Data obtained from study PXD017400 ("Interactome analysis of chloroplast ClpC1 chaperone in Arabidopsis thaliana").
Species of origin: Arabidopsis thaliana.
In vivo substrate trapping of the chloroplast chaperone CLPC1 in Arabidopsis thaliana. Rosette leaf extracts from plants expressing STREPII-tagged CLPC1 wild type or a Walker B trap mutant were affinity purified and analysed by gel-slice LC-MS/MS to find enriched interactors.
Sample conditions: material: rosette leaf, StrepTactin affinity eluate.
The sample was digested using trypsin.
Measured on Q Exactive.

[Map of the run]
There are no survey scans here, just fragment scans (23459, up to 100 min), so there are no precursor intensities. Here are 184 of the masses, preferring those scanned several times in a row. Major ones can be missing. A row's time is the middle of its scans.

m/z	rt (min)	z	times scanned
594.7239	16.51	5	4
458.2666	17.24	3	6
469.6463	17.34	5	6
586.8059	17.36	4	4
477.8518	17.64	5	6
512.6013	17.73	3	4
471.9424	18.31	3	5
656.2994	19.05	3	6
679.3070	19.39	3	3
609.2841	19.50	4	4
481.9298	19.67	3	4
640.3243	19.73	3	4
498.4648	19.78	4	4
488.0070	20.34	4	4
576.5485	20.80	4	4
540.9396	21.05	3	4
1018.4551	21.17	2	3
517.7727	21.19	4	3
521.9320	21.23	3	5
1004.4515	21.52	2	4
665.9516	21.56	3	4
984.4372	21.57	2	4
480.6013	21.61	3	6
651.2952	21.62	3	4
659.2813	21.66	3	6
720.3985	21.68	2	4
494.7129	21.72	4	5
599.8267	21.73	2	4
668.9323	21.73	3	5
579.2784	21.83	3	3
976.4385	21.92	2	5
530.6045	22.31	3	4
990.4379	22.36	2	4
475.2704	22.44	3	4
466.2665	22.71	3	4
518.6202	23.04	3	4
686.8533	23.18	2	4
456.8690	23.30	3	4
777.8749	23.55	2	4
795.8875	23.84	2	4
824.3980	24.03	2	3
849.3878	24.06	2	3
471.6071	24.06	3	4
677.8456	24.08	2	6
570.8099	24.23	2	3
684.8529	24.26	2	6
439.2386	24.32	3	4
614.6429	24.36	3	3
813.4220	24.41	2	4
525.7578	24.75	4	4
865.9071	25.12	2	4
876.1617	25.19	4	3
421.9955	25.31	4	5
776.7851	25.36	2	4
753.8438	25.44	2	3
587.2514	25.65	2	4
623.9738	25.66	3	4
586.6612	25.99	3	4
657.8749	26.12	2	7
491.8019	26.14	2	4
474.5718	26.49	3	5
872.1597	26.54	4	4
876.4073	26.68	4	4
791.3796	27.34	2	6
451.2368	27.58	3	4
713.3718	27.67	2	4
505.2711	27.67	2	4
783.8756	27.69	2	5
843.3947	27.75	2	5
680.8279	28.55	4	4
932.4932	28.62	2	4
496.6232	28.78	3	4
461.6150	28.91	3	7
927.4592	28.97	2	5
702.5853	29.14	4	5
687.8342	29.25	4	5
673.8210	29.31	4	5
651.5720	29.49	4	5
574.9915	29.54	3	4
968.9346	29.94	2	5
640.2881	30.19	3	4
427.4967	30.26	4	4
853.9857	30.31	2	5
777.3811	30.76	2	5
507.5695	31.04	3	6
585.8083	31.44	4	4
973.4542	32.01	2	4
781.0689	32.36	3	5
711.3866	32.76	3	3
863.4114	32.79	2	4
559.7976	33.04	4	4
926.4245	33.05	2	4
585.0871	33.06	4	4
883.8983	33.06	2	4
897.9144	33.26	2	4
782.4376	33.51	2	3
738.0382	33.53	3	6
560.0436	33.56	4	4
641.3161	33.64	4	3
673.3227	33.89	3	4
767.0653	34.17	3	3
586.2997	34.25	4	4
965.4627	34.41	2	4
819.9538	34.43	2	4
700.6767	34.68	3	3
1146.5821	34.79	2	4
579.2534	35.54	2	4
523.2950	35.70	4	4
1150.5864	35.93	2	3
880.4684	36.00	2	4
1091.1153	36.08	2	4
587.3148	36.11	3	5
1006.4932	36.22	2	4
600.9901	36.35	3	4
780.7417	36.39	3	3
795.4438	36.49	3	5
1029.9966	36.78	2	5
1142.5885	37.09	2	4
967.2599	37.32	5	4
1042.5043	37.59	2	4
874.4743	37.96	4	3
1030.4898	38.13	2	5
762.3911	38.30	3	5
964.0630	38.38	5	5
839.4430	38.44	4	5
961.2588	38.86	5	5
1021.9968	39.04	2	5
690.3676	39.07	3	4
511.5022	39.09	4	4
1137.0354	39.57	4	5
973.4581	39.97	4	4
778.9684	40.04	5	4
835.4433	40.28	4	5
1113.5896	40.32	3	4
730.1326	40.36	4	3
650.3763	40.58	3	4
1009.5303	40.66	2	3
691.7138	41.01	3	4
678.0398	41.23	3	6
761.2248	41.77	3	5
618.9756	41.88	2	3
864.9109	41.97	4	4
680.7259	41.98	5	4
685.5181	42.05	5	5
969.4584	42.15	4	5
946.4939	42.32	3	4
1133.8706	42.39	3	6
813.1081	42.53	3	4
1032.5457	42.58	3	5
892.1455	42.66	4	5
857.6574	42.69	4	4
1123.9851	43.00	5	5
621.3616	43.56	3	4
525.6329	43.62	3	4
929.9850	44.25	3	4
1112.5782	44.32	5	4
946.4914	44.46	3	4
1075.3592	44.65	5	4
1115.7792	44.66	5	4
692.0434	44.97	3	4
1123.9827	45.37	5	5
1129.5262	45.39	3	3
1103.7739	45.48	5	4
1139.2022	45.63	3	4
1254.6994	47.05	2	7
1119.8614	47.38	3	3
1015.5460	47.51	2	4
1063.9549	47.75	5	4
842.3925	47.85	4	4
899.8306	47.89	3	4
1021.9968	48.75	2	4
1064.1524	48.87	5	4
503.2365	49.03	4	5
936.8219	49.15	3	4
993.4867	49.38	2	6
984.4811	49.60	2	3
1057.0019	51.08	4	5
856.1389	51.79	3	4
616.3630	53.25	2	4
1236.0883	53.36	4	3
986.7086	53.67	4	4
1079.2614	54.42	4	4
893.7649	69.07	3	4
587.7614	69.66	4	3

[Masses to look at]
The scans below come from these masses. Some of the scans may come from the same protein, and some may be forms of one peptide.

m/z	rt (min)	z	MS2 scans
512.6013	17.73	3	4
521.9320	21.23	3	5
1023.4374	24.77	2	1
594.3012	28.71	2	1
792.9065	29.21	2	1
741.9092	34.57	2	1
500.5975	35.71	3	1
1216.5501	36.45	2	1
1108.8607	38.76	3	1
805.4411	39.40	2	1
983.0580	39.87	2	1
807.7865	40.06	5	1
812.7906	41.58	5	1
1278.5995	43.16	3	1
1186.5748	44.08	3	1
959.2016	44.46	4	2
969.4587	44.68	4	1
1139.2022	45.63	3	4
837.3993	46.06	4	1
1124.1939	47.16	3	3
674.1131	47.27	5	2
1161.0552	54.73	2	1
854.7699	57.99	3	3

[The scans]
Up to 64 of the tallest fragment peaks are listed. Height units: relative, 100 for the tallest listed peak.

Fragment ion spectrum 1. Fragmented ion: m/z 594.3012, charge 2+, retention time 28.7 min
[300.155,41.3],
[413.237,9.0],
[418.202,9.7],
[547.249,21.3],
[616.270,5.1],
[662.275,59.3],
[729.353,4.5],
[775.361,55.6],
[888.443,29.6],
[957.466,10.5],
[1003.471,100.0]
Ions assigned:
y4	418.202
y5 +E	547.249
y6 +D	662.275
y7 +I	775.361
y8 +L	888.443
y9 +D	1003.471
b3 +AID	300.155
b4 +L	413.237
Top hit: AIDLIDEAGS[Formyl]R (85%)

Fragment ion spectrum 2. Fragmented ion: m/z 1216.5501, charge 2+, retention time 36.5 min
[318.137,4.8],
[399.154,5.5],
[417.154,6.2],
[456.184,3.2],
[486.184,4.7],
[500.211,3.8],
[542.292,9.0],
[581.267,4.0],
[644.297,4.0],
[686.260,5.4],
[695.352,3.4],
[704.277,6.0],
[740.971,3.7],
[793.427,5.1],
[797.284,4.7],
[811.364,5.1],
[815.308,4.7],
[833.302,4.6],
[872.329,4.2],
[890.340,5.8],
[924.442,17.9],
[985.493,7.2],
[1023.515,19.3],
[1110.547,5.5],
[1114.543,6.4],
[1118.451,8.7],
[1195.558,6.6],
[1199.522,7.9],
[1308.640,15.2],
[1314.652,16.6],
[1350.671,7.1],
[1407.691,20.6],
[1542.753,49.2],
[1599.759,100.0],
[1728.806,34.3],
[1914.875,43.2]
Ions assigned:
y5	542.292
y9	985.493
y10 +E	1114.543
y12 +VT	1314.652
y14 +PM	1542.753
y15 +G	1599.759
y16 +E	1728.806
y18 +GE	1914.875
b4	417.154
b7 +TGE	704.277
b8 +E	833.302
b9 +G	890.340
b11 +PM	1118.451
b4-18	399.154
b7-18	686.260
b8-18	815.308
b9-18	872.329
Top hit: AESETGEEGPMVTESDIQHIVSS (90%)

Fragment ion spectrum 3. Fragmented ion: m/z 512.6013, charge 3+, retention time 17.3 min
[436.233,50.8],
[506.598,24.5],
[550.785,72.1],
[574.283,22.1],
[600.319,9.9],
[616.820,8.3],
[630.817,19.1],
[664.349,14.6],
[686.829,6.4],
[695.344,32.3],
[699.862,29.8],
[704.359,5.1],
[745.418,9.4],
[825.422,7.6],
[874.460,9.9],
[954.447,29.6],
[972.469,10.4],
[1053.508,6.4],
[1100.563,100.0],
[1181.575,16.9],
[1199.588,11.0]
Ions assigned:
y6	745.418
y7 +E	874.460
y9 +PE	1100.563
y9^2	550.785
y10^2 +V	600.319
y11^2 +Q	664.349
y12^2 +A	699.862
b4	436.233
b10^2	574.283
b11^2 +L	630.817
b12^2 +E	695.344
b12-17^2	686.829
parent-18^3	506.598
Top hit: HAQVPEEARELEK (99%)

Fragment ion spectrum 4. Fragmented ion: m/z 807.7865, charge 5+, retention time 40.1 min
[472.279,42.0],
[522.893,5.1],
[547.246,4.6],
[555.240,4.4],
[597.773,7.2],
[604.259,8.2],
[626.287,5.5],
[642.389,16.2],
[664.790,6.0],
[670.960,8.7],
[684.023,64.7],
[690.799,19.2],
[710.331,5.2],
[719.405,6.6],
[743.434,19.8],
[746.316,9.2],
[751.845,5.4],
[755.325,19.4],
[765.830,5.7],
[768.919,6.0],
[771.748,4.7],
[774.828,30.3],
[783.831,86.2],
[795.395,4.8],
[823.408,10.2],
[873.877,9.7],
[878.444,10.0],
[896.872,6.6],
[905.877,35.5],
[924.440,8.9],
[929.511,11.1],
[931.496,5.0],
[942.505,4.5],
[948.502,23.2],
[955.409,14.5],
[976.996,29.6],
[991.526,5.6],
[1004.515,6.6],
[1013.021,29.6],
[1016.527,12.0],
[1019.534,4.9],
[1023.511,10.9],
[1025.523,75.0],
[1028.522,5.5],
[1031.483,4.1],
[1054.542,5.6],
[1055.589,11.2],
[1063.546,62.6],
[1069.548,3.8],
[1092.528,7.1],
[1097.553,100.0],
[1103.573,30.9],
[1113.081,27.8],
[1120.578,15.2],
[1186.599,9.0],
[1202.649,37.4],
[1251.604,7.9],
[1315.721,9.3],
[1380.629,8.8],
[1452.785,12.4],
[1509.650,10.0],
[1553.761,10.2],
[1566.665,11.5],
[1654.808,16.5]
Ions assigned:
y4	472.279
y6 +GI	642.389
y7 +T	743.434
y8 +W	929.511
y9 +S	1016.527
y10 +S	1103.573
y11 +V	1202.649
y12 +I	1315.721
y13 +H	1452.785
y17^2	948.502
y18^2 +E	1013.021
y19^2 +T	1063.546
y20^2 +V	1113.081
y21^2 +M[Oxidation]	1186.599
b10^2	547.246
b11^2 +T	597.773
b12^2 +G	626.287
b13^2 +E	690.799
b14 +E	1509.650
b14^2	755.325
b15 +G	1566.665
b15^2	783.831
b15^3	522.893
b16^3 +P	555.240
b17^2 +M[Oxidation]	905.877
b17^3	604.259
b18^2 +V	955.409
b19^3 +T	670.960
y18-17^2	1004.515
y19-18^2	1054.542
b14-18^2	746.316
b15-18^2	774.828
b17-18^2	896.872
Top hit: GKEM[Oxidation]SKAESETGEEGPM[Oxidation]VTESDIQHIVSSWTGIPVEK (99%)

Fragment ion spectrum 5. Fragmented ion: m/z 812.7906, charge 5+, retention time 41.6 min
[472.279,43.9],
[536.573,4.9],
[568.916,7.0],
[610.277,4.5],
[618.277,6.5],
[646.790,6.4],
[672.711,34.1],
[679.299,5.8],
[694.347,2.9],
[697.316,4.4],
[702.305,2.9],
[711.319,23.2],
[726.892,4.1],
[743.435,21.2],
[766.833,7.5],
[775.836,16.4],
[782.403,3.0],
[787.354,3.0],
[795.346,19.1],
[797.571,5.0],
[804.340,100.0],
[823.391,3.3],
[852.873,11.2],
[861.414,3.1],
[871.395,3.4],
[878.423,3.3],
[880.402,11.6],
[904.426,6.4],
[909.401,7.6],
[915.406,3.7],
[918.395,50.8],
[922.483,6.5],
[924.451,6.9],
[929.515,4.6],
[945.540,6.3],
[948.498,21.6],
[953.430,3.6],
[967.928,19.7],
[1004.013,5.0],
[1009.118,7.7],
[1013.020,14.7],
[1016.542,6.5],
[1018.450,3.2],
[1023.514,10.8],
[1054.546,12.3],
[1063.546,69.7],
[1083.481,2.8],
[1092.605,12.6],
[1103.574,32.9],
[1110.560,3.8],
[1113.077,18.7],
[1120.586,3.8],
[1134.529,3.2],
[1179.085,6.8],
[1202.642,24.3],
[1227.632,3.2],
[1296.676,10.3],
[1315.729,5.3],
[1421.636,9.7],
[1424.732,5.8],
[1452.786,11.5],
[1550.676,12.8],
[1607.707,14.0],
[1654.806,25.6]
Ions assigned:
y4	472.279
y7 +TGI	743.435
y8 +W	929.515
y9 +S	1016.542
y10 +S	1103.574
y11 +V	1202.642
y12 +I	1315.729
y13 +H	1452.786
y13^2	726.892
y17^2	948.498
y18^2 +E	1013.020
y19^2 +T	1063.546
y20^2 +V	1113.077
b8	861.414
b10 +SE[Carbamidomethyl]	1134.529
b11^2 +T	618.277
b12^2 +G	646.790
b13 +E	1421.636
b13^2	711.319
b14 +E	1550.676
b14^2	775.836
b15 +G	1607.707
b15^2	804.340
b15^3	536.573
b16^2 +P	852.873
b16^3	568.916
b17^2 +M	918.395
b18^2 +V	967.928
b19^2 +T	1018.450
b19^3	679.299
b26^3	953.430
y14-17^2	782.403
y18-18^2	1004.013
y19-18^2	1054.546
b13-18^2	702.305
b14-18^2	766.833
b15-18^2	795.346
b17-18^2	909.401
Top hit: GKEMSKAESE[Carbamidomethyl]TGEEGPMVTESDIQHIVSSWTGIPVEK (30%); GK[Carbamidomethyl]EMSKAESETGEEGPMVTESDIQHIVSSWTGIPVEK (10%); GKEMSK[Carbamidomethyl]AESETGEEGPMVTESDIQHIVSSWTGIPVEK (10%); GKEMSKAESETGE[Carbamidomethyl]EGPMVTESDIQHIVSSWTGIPVEK (5%)
Same sequence; the site is what is uncertain.

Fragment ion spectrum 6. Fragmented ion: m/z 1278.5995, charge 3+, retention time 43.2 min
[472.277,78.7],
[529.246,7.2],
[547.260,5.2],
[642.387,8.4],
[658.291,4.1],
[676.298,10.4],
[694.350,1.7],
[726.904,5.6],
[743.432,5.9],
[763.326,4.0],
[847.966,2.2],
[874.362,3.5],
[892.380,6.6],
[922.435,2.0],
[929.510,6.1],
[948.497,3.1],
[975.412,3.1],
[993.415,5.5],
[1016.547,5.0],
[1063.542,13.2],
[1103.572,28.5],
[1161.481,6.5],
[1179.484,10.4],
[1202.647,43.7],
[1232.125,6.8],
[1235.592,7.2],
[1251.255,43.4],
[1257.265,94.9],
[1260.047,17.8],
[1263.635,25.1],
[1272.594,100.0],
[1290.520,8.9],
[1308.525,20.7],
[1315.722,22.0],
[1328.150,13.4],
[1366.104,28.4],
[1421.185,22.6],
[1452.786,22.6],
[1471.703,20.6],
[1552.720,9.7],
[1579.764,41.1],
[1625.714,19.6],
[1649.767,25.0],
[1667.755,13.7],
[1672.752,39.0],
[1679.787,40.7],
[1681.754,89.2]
Relative to scan 4, this peptide measures about 201.12 Da lighter. The peaks in common include that scan's y8, y9, y10, y11, y12, y13, y17^2 and y19^2. Moved by the same mass: scan 4's b14 to 1308.525 (b12 here).
Ions assigned:
y4	472.277
y6 +GI	642.387
y7 +T	743.432
y8 +W	929.510
y9 +S	1016.547
y10 +S	1103.572
y11 +V	1202.647
y12 +I	1315.722
y13 +H	1452.786
y13^2	726.904
y17^2	948.497
y19^2 +TE	1063.542
y23^2	1263.635
y24^2 +E	1328.150
y26^2 +GE	1421.185
y27^2 +T	1471.703
y29^2 +SE	1579.764
y31^2 +AE	1679.787
b5	547.260
b6 +E	676.298
b7 +S	763.326
b8 +E	892.380
b9 +T	993.415
b11 +GE	1179.484
b12 +E	1308.525
b23^2	1260.047
b25^2 +IV	1366.104
b31^2	1681.754
b5-18	529.246
b6-18	658.291
b8-18	874.362
b9-18	975.412
b11-18	1161.481
b12-18	1290.520
b31-18^2	1672.752
parent-64^3	1257.265
parent-18^3	1272.594
Top hit: EMSKAESETGEEGPM[Oxidation]VTESDIQHIVSSWTGIPVEK (99%)

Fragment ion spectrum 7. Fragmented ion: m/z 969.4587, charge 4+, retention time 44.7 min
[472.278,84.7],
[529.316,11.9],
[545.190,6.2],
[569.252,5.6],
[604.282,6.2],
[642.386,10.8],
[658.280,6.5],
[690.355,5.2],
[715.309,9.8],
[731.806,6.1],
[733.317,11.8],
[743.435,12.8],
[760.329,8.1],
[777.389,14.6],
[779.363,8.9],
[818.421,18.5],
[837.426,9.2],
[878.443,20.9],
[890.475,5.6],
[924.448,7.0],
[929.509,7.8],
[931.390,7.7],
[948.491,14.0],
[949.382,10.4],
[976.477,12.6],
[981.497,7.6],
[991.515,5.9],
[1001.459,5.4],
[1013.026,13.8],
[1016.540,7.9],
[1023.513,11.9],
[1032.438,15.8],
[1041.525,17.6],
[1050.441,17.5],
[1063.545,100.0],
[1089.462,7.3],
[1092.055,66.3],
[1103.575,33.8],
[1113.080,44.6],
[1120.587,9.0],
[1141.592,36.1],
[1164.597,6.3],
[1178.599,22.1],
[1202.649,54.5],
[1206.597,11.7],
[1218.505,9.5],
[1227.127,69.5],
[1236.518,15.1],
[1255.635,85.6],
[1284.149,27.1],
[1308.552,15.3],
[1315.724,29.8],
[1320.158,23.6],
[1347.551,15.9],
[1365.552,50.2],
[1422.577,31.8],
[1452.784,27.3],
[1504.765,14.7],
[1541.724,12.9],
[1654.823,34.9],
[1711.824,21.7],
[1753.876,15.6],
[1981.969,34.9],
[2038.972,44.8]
Ions assigned:
y4	472.278
y6 +GI	642.386
y7 +T	743.435
y8 +W	929.509
y9 +S	1016.540
y10 +S	1103.575
y11 +V	1202.649
y12 +I	1315.724
y13 +H	1452.784
y17^2	948.491
y18^2 +E	1013.026
y19^2 +T	1063.545
y20^2 +V	1113.080
y21^2 +M	1178.599
y22^2 +P	1227.127
y22^3	818.421
y23^2 +G	1255.635
y23^3	837.426
y24^2 +E	1320.158
b5	604.282
b6 +E	733.317
b8 +SE	949.382
b9 +T	1050.441
b11 +GE	1236.518
b12 +E	1365.552
b13 +G	1422.577
b14^2 +P	760.329
b6-18	715.309
b8-18	931.390
b9-18	1032.438
b10-18	1089.462
b11-18	1218.505
b12-18	1347.551
Top hit: EMSK[Carbamidomethyl]AESETGEEGPMVTESDIQHIVSSWTGIPVEK (40%); E[Carbamidomethyl]MSKAESETGEEGPMVTESDIQHIVSSWTGIPVEK (15%); EM[Carbamidomethyl]SKAESETGEEGPMVTESDIQHIVSSWTGIPVEK (10%)
Same sequence; the site is what is uncertain.

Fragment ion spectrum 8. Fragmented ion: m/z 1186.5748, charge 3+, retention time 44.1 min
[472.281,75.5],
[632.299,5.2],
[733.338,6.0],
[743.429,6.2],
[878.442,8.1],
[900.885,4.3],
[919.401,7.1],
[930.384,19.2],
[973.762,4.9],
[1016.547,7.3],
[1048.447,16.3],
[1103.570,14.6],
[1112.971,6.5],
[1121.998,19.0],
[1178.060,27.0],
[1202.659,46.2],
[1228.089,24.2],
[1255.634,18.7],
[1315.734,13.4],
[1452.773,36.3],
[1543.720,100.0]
Compared with scan 6, this peptide measures about 276.07 Da lighter. The peaks in common include scan 6's y4, y7, y9, y10, y11, y12 and y13. Moved by the same mass, divided by the ion's charge: that scan's b23^2 to 1121.998 (b21^2 here), b25^2 to 1228.089 (b23^2 here), b31^2 to 1543.720 (b29^2 here).
Ions assigned:
y4	472.281
y7 +TGI	743.429
y9 +SW	1016.547
y10 +S	1103.570
y11 +V	1202.659
y12 +I	1315.734
y13 +H	1452.773
y23^2	1255.634
b6	632.299
b7 +T	733.338
b9 +GE	919.401
b10 +E	1048.447
b21^2	1121.998
b23^2 +IV	1228.089
b29^2	1543.720
b21-18^2	1112.971
Top hit: SKAESETGEEGPMVTESDIQHIVSSWTGIPVEK (90%)

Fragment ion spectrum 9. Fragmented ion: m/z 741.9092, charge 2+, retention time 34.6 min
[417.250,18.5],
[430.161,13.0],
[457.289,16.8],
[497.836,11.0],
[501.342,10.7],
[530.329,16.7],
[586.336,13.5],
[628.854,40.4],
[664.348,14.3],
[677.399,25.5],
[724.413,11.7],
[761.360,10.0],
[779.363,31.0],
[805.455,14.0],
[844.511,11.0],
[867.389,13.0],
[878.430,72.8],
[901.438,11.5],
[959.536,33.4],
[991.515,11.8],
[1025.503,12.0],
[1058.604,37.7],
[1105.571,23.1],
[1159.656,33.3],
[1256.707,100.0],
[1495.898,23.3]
Ions assigned:
y4	501.342
y7 +ETI	844.511
y8 +D	959.536
y9 +V	1058.604
y10 +T	1159.656
y11 +P	1256.707
y11^2	628.854
Top hit: PEPTVDETIQILK (99%)

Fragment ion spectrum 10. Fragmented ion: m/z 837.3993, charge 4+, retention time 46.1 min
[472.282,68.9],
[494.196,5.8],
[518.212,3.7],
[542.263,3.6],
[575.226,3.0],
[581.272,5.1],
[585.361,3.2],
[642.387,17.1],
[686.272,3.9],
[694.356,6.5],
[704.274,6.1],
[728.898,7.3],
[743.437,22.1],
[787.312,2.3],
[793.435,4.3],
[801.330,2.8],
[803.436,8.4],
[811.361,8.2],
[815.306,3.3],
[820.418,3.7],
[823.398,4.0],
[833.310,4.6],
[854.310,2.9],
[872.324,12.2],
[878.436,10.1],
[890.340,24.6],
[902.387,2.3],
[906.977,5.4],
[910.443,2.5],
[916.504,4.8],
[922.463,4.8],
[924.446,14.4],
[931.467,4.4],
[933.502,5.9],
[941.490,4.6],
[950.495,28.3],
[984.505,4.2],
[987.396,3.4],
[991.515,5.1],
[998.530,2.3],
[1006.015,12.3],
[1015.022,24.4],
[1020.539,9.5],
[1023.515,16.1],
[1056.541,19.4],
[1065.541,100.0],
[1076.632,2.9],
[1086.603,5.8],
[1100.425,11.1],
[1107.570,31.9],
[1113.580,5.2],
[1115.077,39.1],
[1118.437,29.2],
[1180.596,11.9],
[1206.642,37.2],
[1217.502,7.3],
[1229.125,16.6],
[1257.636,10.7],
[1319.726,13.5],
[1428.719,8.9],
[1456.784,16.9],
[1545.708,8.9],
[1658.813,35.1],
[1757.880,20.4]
Against scan 2, the neutral mass is about 914.48 Da heavier. Recurring here: that scan's b7, b8, b9 and b11. Shifted by that mass: scan 2's y5 to 1456.784 (y13 here).
Ions assigned:
y4	472.282
y5 +I	585.361
y6 +G	642.387
y7 +T	743.437
y8 +W[Trp->Kynurenin]	933.502
y9 +S	1020.539
y10 +S	1107.570
y11 +V	1206.642
y12 +I	1319.726
y13 +H	1456.784
y13^2	728.898
y16^2 +DIQ	906.977
y17^2 +S	950.495
y18^2 +E	1015.022
y19^2 +T	1065.541
y20^2 +V	1115.077
y21^2 +M	1180.596
y22^2 +P	1229.125
y23^2 +G	1257.636
b5	518.212
b6 +G	575.226
b7 +E	704.274
b8 +E	833.310
b9 +G	890.340
b10 +P	987.396
b11 +M	1118.437
b12 +V	1217.502
y17-18^2	941.490
y18-18^2	1006.015
y19-18^2	1056.541
b7-18	686.272
b8-18	815.306
b9-18	872.324
b11-18	1100.425
Top hit: AESETGEEGPMVTESDIQHIVSSW[Trp->Kynurenin]TGIPVEK (90%)

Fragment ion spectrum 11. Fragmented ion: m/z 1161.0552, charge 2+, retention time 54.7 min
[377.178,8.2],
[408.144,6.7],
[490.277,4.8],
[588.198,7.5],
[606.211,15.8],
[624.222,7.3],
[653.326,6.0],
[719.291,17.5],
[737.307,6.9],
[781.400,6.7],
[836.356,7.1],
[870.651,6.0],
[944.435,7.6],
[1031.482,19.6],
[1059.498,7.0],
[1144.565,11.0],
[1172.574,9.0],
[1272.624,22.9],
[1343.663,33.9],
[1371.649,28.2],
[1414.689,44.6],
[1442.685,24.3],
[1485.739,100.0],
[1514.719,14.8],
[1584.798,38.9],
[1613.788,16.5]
Ions assigned:
y3 +SDR	377.178
y5 +YI	653.326
y7 +YQ	944.435
y8 +S	1031.482
y9 +L	1144.565
y10 +Q	1272.624
y11 +A	1343.663
y12 +A	1414.689
y13 +A	1485.739
y14 +V	1584.798
b3 +[Formyl]-YTD	408.144
b5 +ES	624.222
b6 +L	737.307
b7 +V	836.356
b5-18	606.211
b6-18	719.291
Top hit: [Formyl]-YTDESLVAAAQLSYQYISDR (65%); YT[Formyl]DESLVAAAQLSYQYISDR (15%); YTDES[Formyl]LVAAAQLSYQYISDR (5%)
Same sequence; the site is what is uncertain.

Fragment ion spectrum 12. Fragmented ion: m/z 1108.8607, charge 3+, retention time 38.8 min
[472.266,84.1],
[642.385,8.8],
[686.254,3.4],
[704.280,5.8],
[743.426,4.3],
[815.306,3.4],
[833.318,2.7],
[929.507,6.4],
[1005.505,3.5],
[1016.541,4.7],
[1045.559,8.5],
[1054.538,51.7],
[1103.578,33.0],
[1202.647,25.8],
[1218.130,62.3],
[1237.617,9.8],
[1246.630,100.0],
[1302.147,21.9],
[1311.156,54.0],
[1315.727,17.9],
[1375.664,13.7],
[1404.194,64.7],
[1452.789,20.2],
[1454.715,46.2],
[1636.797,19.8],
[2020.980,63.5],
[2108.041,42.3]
Ions assigned:
y6	642.385
y7 +T	743.426
y8 +W	929.507
y9 +S	1016.541
y10 +S	1103.578
y11 +V	1202.647
y12 +I	1315.727
y13 +H	1452.789
y19	2108.041
y19^2	1054.538
y22^2 +PMV	1218.130
y23^2 +G	1246.630
y24^2 +E	1311.156
y25^2 +E	1375.664
y26^2 +G	1404.194
y27^2 +T	1454.715
b7	704.280
b8 +E	833.318
y23-18^2	1237.617
y24-18^2	1302.147
b7-18	686.254
b8-18	815.306
Top hit: AESETGEEGPMVTESD[Dehydrated]IQHIVSSWTGIPVEK (40%); AESETGEEGPMVT[Dehydrated]ESDIQHIVSSWTGIPVEK (20%); AESETGEEGPMVTE[Dehydrated]SDIQHIVSSWTGIPVEK (15%); AESETGEEGPMVTES[Dehydrated]DIQHIVSSWTGIPVEK (10%)
Same sequence; the site is what is uncertain.

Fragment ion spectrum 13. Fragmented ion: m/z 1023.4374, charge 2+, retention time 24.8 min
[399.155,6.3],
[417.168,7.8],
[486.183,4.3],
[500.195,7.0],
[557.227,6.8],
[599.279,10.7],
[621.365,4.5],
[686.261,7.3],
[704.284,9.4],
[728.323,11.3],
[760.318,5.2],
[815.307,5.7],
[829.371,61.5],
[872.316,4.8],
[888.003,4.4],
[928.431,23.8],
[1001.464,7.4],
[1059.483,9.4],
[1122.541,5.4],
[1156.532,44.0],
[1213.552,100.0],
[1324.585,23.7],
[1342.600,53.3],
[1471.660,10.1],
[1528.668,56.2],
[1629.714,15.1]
Relative to scan 2, the neutral mass is about 386.23 Da lighter. The peaks in common include that scan's b7. Shifted by that mass: that scan's y9 to 599.279 (y5 here), y10 to 728.323 (y6 here), y12 to 928.431 (y8 here), y14 to 1156.532 (y10 here), y15 to 1213.552 (y11 here).
Ions assigned:
y5	599.279
y6 +E	728.323
y7 +T	829.371
y8 +V	928.431
y9 +M	1059.483
y10 +P	1156.532
y11 +G	1213.552
y12 +E	1342.600
y13 +E	1471.660
y14 +G	1528.668
y15 +T	1629.714
b4	417.168
b7 +TGE	704.284
y12-18	1324.585
b4-18	399.155
b5-18	500.195
b6-18	557.227
b7-18	686.261
b8-18	815.307
Top hit: AESETGEEGPMVTESDIQH (99%)

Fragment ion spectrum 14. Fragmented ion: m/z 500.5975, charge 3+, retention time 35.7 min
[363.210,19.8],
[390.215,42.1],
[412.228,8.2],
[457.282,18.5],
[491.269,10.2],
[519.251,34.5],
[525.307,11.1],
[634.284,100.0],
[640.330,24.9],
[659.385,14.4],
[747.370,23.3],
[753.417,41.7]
Ions assigned:
y4	390.215
y5 +E	519.251
y6 +D	634.284
y7 +I	747.370
b4	412.228
b5 +I	525.307
b6 +D	640.330
b7 +L	753.417
b9^2 +ID	491.269
Top hit: PDKAIDLIDEAGSR (90%)

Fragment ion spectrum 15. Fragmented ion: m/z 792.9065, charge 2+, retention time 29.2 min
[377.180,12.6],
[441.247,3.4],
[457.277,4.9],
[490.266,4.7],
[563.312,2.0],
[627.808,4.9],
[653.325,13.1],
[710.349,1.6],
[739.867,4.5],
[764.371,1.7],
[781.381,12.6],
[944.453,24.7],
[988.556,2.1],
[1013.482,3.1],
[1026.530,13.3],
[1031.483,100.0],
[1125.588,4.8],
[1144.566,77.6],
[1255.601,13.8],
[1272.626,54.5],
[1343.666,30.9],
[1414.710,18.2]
Ions assigned:
y3 +SDR	377.180
y4 +I	490.266
y5 +Y	653.325
y6 +Q	781.381
y7 +Y	944.453
y8 +S	1031.483
y9 +L	1144.566
y10 +Q	1272.626
y11 +A	1343.666
y12 +A	1414.710
b5	441.247
y6-17	764.371
y8-18	1013.482
y10-17	1255.601
y10-18^2	627.808
Top hit: VAAAQLSYQYISDR (99%)

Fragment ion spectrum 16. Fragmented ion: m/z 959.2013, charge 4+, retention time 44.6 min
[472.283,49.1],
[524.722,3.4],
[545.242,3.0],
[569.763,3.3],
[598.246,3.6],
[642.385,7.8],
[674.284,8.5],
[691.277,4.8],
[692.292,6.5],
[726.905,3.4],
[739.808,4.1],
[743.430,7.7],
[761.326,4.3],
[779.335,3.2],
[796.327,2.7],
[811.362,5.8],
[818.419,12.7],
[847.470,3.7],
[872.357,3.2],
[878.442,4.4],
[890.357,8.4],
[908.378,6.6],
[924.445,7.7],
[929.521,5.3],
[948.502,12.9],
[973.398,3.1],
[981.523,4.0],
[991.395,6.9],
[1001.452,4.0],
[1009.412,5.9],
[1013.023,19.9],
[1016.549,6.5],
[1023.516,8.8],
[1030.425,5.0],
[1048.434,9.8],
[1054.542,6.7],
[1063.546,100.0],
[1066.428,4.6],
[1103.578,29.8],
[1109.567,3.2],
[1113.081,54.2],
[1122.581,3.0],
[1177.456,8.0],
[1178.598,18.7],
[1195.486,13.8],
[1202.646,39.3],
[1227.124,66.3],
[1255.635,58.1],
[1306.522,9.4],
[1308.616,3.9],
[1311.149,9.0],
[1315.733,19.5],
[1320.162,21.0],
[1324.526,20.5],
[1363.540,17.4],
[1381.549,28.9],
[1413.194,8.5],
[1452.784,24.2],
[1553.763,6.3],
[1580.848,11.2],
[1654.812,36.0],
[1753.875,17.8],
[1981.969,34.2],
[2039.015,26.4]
Same neutral mass as scan 6, at another charge. A modification may sit on another residue here, which would move the fragments between the two sites. Recurring here: that scan's y9, y10, y11, y12, y13, y13^2, y17^2 and y19^2.
Ions assigned:
y4	472.283
y6 +GI	642.385
y7 +T	743.430
y8 +W	929.521
y9 +S	1016.549
y10 +S	1103.578
y11 +V	1202.646
y12 +I	1315.733
y13 +H	1452.784
y13^2	726.905
y14 +Q	1580.848
y15^2 +I	847.470
y17^2 +SD	948.502
y18^2 +E	1013.023
y19^2 +T	1063.546
y20^2 +V	1113.081
y21^2 +M	1178.598
y22^2 +P	1227.124
y22^3	818.419
y23^2 +G	1255.635
y24^2 +E	1320.162
y26^2 +GE	1413.194
b6	692.292
b7 +S	779.335
b8 +E	908.378
b9 +T	1009.412
b11 +GE	1195.486
b11^2	598.246
b12 +E	1324.526
b13 +G	1381.549
b13^2	691.277
b14^2 +P	739.808
y19-18^2	1054.542
y24-18^2	1311.149
b5-18	545.242
b6-18	674.284
b8-18	890.357
b10-18	1048.434
b10-18^2	524.722
b12-18	1306.522
b13-18	1363.540
b15-18^2	796.327
Top hit: EM[Oxidation]SKAESETGEEGPMVTESDIQHIVSSWTGIPVEK (99%)

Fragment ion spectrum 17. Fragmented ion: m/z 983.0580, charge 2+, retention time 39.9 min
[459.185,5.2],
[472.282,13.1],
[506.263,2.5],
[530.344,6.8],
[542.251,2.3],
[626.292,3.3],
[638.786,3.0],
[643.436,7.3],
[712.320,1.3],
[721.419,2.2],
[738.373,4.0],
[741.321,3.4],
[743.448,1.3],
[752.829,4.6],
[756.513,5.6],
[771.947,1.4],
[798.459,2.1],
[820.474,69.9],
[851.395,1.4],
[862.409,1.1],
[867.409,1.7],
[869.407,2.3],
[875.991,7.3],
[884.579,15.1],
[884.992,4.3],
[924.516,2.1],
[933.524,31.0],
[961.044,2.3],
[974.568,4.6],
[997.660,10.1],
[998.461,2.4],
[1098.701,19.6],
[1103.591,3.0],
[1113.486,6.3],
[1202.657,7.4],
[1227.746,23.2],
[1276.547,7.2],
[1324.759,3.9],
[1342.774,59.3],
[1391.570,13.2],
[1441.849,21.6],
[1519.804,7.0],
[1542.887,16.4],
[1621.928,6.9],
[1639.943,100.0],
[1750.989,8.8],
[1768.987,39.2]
Ions assigned:
y4	530.344
y5 +L	643.436
y6 +I	756.513
y7 +Q	884.579
y8 +I	997.660
y9 +T	1098.701
y10 +E	1227.746
y11 +D	1342.774
y12 +V	1441.849
y12^2	721.419
y13 +T	1542.887
y13^2	771.947
y14 +P	1639.943
y14^2	820.474
y15 +E	1768.987
y15^2	884.992
y16^2 +P	933.524
b7	738.373
b8 +E	867.409
y11-18	1324.759
y14-18	1621.928
y15-18	1750.989
y15-18^2	875.991
y16-18^2	924.516
b5-18	506.263
internal PTVDE	542.251
Top hit: VPEPTVDETIQILK[Carbamidomethyl]GLR (70%)

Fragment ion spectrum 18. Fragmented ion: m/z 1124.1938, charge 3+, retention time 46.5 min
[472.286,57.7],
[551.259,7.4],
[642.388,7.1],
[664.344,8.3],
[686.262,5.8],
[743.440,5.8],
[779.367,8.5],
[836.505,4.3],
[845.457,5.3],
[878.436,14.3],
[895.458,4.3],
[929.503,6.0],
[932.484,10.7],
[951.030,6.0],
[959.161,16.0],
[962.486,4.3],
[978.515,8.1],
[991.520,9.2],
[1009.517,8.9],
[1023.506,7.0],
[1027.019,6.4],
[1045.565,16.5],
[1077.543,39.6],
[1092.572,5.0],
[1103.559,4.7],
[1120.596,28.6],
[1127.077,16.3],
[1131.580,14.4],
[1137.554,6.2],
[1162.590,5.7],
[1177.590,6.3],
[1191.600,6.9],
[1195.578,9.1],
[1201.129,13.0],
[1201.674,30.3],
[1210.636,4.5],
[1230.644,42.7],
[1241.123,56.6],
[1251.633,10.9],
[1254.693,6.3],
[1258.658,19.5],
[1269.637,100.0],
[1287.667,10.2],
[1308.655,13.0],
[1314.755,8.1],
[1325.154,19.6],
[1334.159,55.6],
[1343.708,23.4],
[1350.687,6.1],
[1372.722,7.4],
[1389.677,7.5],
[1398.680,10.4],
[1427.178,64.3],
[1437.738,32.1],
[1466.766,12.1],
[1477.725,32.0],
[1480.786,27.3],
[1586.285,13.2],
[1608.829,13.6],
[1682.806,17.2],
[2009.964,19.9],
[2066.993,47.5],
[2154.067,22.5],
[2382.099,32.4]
Ions assigned:
y4	472.286
y6 +GI	642.388
y7 +T	743.440
y8 +W	929.503
y10 +S[Formyl]S	1131.580
y11 +V	1230.644
y12 +I	1343.708
y13 +H	1480.786
y14 +Q	1608.829
y17^2 +SDI	962.486
y18^2 +E	1027.019
y19 +T	2154.067
y19^2	1077.543
y20^2 +V	1127.077
y22^2 +PM	1241.123
y23^2 +G	1269.637
y24^2 +E	1334.159
y25^2 +E	1398.680
y26^2 +G	1427.178
y27^2 +T	1477.725
y24-18^2	1325.154
y25-18^2	1389.677
b7-18	686.262
Top hit: AESETGEEGPMVTESDIQHIVS[Formyl]SWTGIPVEK (45%); AESETGEEGPMVTESDIQHIVSS[Formyl]WTGIPVEK (45%)
Same sequence; the site is what is uncertain.

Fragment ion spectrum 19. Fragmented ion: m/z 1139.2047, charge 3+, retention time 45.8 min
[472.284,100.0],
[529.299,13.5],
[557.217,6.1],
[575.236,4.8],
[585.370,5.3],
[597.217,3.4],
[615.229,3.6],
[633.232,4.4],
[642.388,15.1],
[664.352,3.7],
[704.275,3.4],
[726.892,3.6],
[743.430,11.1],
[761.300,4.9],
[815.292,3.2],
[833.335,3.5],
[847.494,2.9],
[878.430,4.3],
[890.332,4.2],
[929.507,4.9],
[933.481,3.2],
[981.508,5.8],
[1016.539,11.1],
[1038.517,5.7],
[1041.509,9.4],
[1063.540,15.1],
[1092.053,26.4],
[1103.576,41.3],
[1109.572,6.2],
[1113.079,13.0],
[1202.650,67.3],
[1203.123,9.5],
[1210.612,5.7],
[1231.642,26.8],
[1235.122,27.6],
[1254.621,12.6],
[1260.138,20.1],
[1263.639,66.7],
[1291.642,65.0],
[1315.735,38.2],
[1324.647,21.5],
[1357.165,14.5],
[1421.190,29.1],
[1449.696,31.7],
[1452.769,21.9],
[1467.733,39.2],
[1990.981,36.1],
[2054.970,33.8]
Ions assigned:
y4	472.284
y5 +I	585.370
y6 +G	642.388
y7 +T	743.430
y8 +W	929.507
y9 +S	1016.539
y10 +S	1103.576
y11 +V	1202.650
y12 +I	1315.735
y13 +H	1452.769
y13^2	726.892
y19^2	1063.540
y20^2 +V	1113.079
y22^2 +PM[Oxidation]	1235.122
y23^2 +G	1263.639
y26^2 +GEE	1421.190
b5	575.236
b7 +GE	761.300
b8 +E	890.332
y22-64^2	1203.123
y23-64^2	1231.642
y23-18^2	1254.621
b5-18	557.217
Top hit: [Carbamidomethyl]-AESETGEEGPM[Oxidation]VTESDIQHIVSSWTGIPVEK (15%); AESETGE[Carbamidomethyl]EGPM[Oxidation]VTESDIQHIVSSWTGIPVEK (15%); AESE[Carbamidomethyl]TGEEGPM[Oxidation]VTESDIQHIVSSWTGIPVEK (15%); AESETGEE[Carbamidomethyl]GPM[Oxidation]VTESDIQHIVSSWTGIPVEK (15%)
Same sequence; the site is what is uncertain.

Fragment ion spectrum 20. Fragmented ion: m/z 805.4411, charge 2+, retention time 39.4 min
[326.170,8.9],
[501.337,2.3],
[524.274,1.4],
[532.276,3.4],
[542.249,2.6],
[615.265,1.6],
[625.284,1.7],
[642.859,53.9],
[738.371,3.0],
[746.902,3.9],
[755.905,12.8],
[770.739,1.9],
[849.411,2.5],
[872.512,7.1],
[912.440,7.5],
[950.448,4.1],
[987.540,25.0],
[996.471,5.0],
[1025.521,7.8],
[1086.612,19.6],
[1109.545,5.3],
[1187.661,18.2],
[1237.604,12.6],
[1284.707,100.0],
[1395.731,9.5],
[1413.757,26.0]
Ions assigned:
y4	501.337
y7 +ET[Formyl]I	872.512
y8 +D	987.540
y9 +V	1086.612
y10 +T	1187.661
y11 +P	1284.707
y11^2	642.859
y12 +E	1413.757
y13^2 +P	755.905
b3 +VPE	326.170
b5 +PT	524.274
b7 +VD	738.371
b10 +ET[Formyl]I	1109.545
b11 +Q	1237.604
y12-18	1395.731
y13-18^2	746.902
b8-18	849.411
internal PTVDE	542.249
Top hit: VPEPTVDET[Formyl]IQILK (85%)

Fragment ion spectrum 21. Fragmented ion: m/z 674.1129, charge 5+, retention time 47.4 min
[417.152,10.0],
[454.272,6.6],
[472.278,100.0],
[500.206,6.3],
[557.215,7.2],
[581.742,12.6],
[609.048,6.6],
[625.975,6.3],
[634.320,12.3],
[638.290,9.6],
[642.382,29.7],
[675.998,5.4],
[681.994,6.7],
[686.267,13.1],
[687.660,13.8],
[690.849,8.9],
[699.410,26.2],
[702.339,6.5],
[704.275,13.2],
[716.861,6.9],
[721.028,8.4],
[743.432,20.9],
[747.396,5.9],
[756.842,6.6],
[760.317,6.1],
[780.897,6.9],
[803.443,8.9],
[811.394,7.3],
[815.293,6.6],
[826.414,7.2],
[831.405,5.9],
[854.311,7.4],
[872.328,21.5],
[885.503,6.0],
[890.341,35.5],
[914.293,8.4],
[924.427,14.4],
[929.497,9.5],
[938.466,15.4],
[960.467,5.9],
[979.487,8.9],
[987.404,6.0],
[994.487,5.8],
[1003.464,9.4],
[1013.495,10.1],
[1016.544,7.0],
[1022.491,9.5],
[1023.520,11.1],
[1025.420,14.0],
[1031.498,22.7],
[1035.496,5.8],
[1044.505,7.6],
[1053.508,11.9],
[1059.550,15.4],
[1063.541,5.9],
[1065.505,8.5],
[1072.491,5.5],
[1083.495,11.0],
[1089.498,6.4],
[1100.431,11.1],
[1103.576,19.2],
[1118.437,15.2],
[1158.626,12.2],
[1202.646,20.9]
Ions assigned:
y4	472.278
y6 +GI	642.382
y7 +T	743.432
y9 +SW	1016.544
y10 +S	1103.576
y11 +V	1202.646
y17^2	960.467
y22^3	826.414
b7	704.275
b9 +EG	890.341
b10 +P	987.404
b11 +M	1118.437
y4-18	454.272
b5-18	500.206
b6-18	557.215
b7-18	686.267
b9-18	872.328
b11-18	1100.431
Top hit: AESETGEEGPMVTESDIQHIVSSWTGIPVEK + an aluminium ion in place of three protons (+23.958 Da) (site open) (40%)

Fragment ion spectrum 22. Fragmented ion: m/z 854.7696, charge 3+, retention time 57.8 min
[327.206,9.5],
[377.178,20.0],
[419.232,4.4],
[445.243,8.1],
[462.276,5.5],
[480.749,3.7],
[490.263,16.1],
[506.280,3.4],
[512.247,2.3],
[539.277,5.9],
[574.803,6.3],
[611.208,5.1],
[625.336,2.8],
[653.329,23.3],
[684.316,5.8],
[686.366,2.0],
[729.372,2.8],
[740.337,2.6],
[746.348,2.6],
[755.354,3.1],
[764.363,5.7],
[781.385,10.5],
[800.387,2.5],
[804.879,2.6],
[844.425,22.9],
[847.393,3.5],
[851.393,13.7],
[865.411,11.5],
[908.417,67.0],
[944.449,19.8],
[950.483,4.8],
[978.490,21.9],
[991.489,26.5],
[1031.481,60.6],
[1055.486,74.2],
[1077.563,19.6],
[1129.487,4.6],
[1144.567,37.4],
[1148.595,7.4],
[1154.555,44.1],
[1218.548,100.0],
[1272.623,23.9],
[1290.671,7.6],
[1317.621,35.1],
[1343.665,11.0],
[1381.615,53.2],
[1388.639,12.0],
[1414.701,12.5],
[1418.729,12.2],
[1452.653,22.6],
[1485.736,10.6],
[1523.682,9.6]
Compared with scan 15, this peptide measures about 977.49 Da heavier. Recurring here: scan 15's y5, y6, y7, y8, y9, y10, y11 and y12. Moved by the same mass: scan 15's b5 to 1418.729 (b13 here).
Ions assigned:
y3 +SDR	377.178
y4 +I	490.263
y5 +Y	653.329
y6 +Q	781.385
y7 +Y	944.449
y8 +S	1031.481
y9 +L	1144.567
y10 +Q	1272.623
y11 +A	1343.665
y12 +A	1414.701
y13 +A	1485.736
b7	865.411
b8 +L	978.490
b9 +V	1077.563
b10 +A	1148.595
b10^2	574.803
b12 +AA	1290.671
b13 +Q	1418.729
y6-17	764.363
b7-18	847.393
b8-18^2	480.749
Top hit: LRYTDESLVAAAQLSYQYISDR (99%)
Apparently also in the isolation window: ALAAYYFGSEEAM[Oxidation]IR (2+, m/z 854.41): y4 506.280, y7 851.393, y8 908.417, y9 1055.486, y10 1218.548, y11 1381.615, y12 1452.653, y13 1523.682

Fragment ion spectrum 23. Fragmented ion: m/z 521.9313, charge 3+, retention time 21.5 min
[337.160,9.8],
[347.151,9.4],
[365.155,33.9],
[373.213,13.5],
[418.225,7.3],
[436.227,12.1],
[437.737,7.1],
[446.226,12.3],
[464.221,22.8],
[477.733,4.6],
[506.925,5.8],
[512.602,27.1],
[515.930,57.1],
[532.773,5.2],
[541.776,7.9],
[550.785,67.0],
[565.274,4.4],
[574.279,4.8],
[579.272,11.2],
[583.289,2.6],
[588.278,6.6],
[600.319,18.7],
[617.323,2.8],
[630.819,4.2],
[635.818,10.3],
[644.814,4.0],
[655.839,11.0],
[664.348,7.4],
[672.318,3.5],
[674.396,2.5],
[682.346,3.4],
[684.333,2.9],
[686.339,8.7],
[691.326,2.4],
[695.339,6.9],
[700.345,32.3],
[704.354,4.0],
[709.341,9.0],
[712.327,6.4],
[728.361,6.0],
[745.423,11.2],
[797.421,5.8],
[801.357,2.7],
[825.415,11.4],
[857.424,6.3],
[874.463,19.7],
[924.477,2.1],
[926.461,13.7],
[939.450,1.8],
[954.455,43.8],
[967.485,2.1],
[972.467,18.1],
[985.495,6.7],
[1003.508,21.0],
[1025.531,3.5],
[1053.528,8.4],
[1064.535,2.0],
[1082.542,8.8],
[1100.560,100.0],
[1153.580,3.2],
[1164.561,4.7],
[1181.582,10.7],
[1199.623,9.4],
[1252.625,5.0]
Compared with scan 3, this peptide measures about 27.99 Da heavier. Shared peaks include scan 3's y6, y7, y9, y9^2, y10^2 and y11^2. Moved by the same mass, divided by the ion's charge: scan 3's b4 to 464.221, b10^2 to 588.278, b11^2 to 644.814, b12^2 to 709.341.
Ions assigned:
y6	745.423
y6^2	373.213
y7 +E	874.463
y7^2	437.737
y8 +E	1003.508
y9 +P	1100.560
y9^2	550.785
y10 +V	1199.623
y10^2	600.319
y11^2 +Q	664.348
b3 +[Formyl]-HAQ	365.155
b4 +V	464.221
b10^2	588.278
b11^2 +L	644.814
b12^2 +E	709.341
y8-18	985.495
y9-18	1082.542
y9-18^2	541.776
y11-17^2	655.839
b3-18	347.151
b6-18	672.318
b7-18	801.357
b10-18^2	579.272
b11-18^2	635.818
a3	337.160
parent-18^3	515.930
internal PEEAR	583.289
internal PEEARE	712.327
Top hit: [Formyl]-HAQVPEEARELEK (85%)

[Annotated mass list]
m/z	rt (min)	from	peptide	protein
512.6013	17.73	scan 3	HAQVPEEARELEK	CLPC1
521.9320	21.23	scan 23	[Formyl]-HAQVPEEARELEK	CLPC1
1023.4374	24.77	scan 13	AESETGEEGPMVTESDIQH	CLPC1
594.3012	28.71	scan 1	AIDLIDEAGS[Formyl]R	CLPC1 (or a close relative)
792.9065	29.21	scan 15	VAAAQLSYQYISDR	CLPC1
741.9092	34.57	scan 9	PEPTVDETIQILK	CLPC1
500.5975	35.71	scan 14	PDKAIDLIDEAGSR	CLPC1 (or a close relative)
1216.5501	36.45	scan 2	AESETGEEGPMVTESDIQHIVSS	CLPC1
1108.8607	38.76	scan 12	AESETGEEGPMVTESD[Dehydrated]IQHIVSSWTGIPVEK (site uncertain)	CLPC1
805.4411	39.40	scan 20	VPEPTVDET[Formyl]IQILK	CLPC1
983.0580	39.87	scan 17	VPEPTVDETIQILK[Carbamidomethyl]GLR (uncertain)	CLPC1, if the peptide is right
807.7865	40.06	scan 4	GKEM[Oxidation]SKAESETGEEGPM[Oxidation]VTESDIQHIVSSWTGIPVEK	CLPC1
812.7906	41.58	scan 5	GKEMSKAESE[Carbamidomethyl]TGEEGPMVTESDIQHIVSSWTGIPVEK (only a guess)	CLPC1, if the peptide is right
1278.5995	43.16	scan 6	EMSKAESETGEEGPM[Oxidation]VTESDIQHIVSSWTGIPVEK	CLPC1
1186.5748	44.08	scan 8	SKAESETGEEGPMVTESDIQHIVSSWTGIPVEK	CLPC1
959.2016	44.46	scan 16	EM[Oxidation]SKAESETGEEGPMVTESDIQHIVSSWTGIPVEK	CLPC1
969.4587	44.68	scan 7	EMSK[Carbamidomethyl]AESETGEEGPMVTESDIQHIVSSWTGIPVEK (only a guess)	CLPC1, if the peptide is right
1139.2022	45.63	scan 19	[Carbamidomethyl]-AESETGEEGPM[Oxidation]VTESDIQHIVSSWTGIPVEK (only a guess)	CLPC1, if the peptide is right
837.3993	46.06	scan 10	AESETGEEGPMVTESDIQHIVSSW[Trp->Kynurenin]TGIPVEK	CLPC1
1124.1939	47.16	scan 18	AESETGEEGPMVTESDIQHIVS[Formyl]SWTGIPVEK (site uncertain)	CLPC1
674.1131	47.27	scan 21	AESETGEEGPMVTESDIQHIVSSWTGIPVEK and an aluminium ion in place of three protons (+23.958 Da), position not fixed by the fragments (only a guess)	CLPC1, if the peptide is right
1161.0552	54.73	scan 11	[Formyl]-YTDESLVAAAQLSYQYISDR (site uncertain)	CLPC1
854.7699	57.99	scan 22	LRYTDESLVAAAQLSYQYISDR	CLPC1

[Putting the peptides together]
- Scans 1, 2, 3, 4, 6, 8, 9, 10, 11, 12, 13, 14, 15, 16, 18, 20, 22 and 23: 14 peptides of Chaperone protein ClpC1, chloroplastic (CLPC1, Q9FI56). These scans cover residues 433-446, 458-479, 482-495, 500-512 and 554-590 of its 929 residues. 2 of the peptides could also come from a close relative. Scans 5, 7, 17, 19 and 21 may belong here too.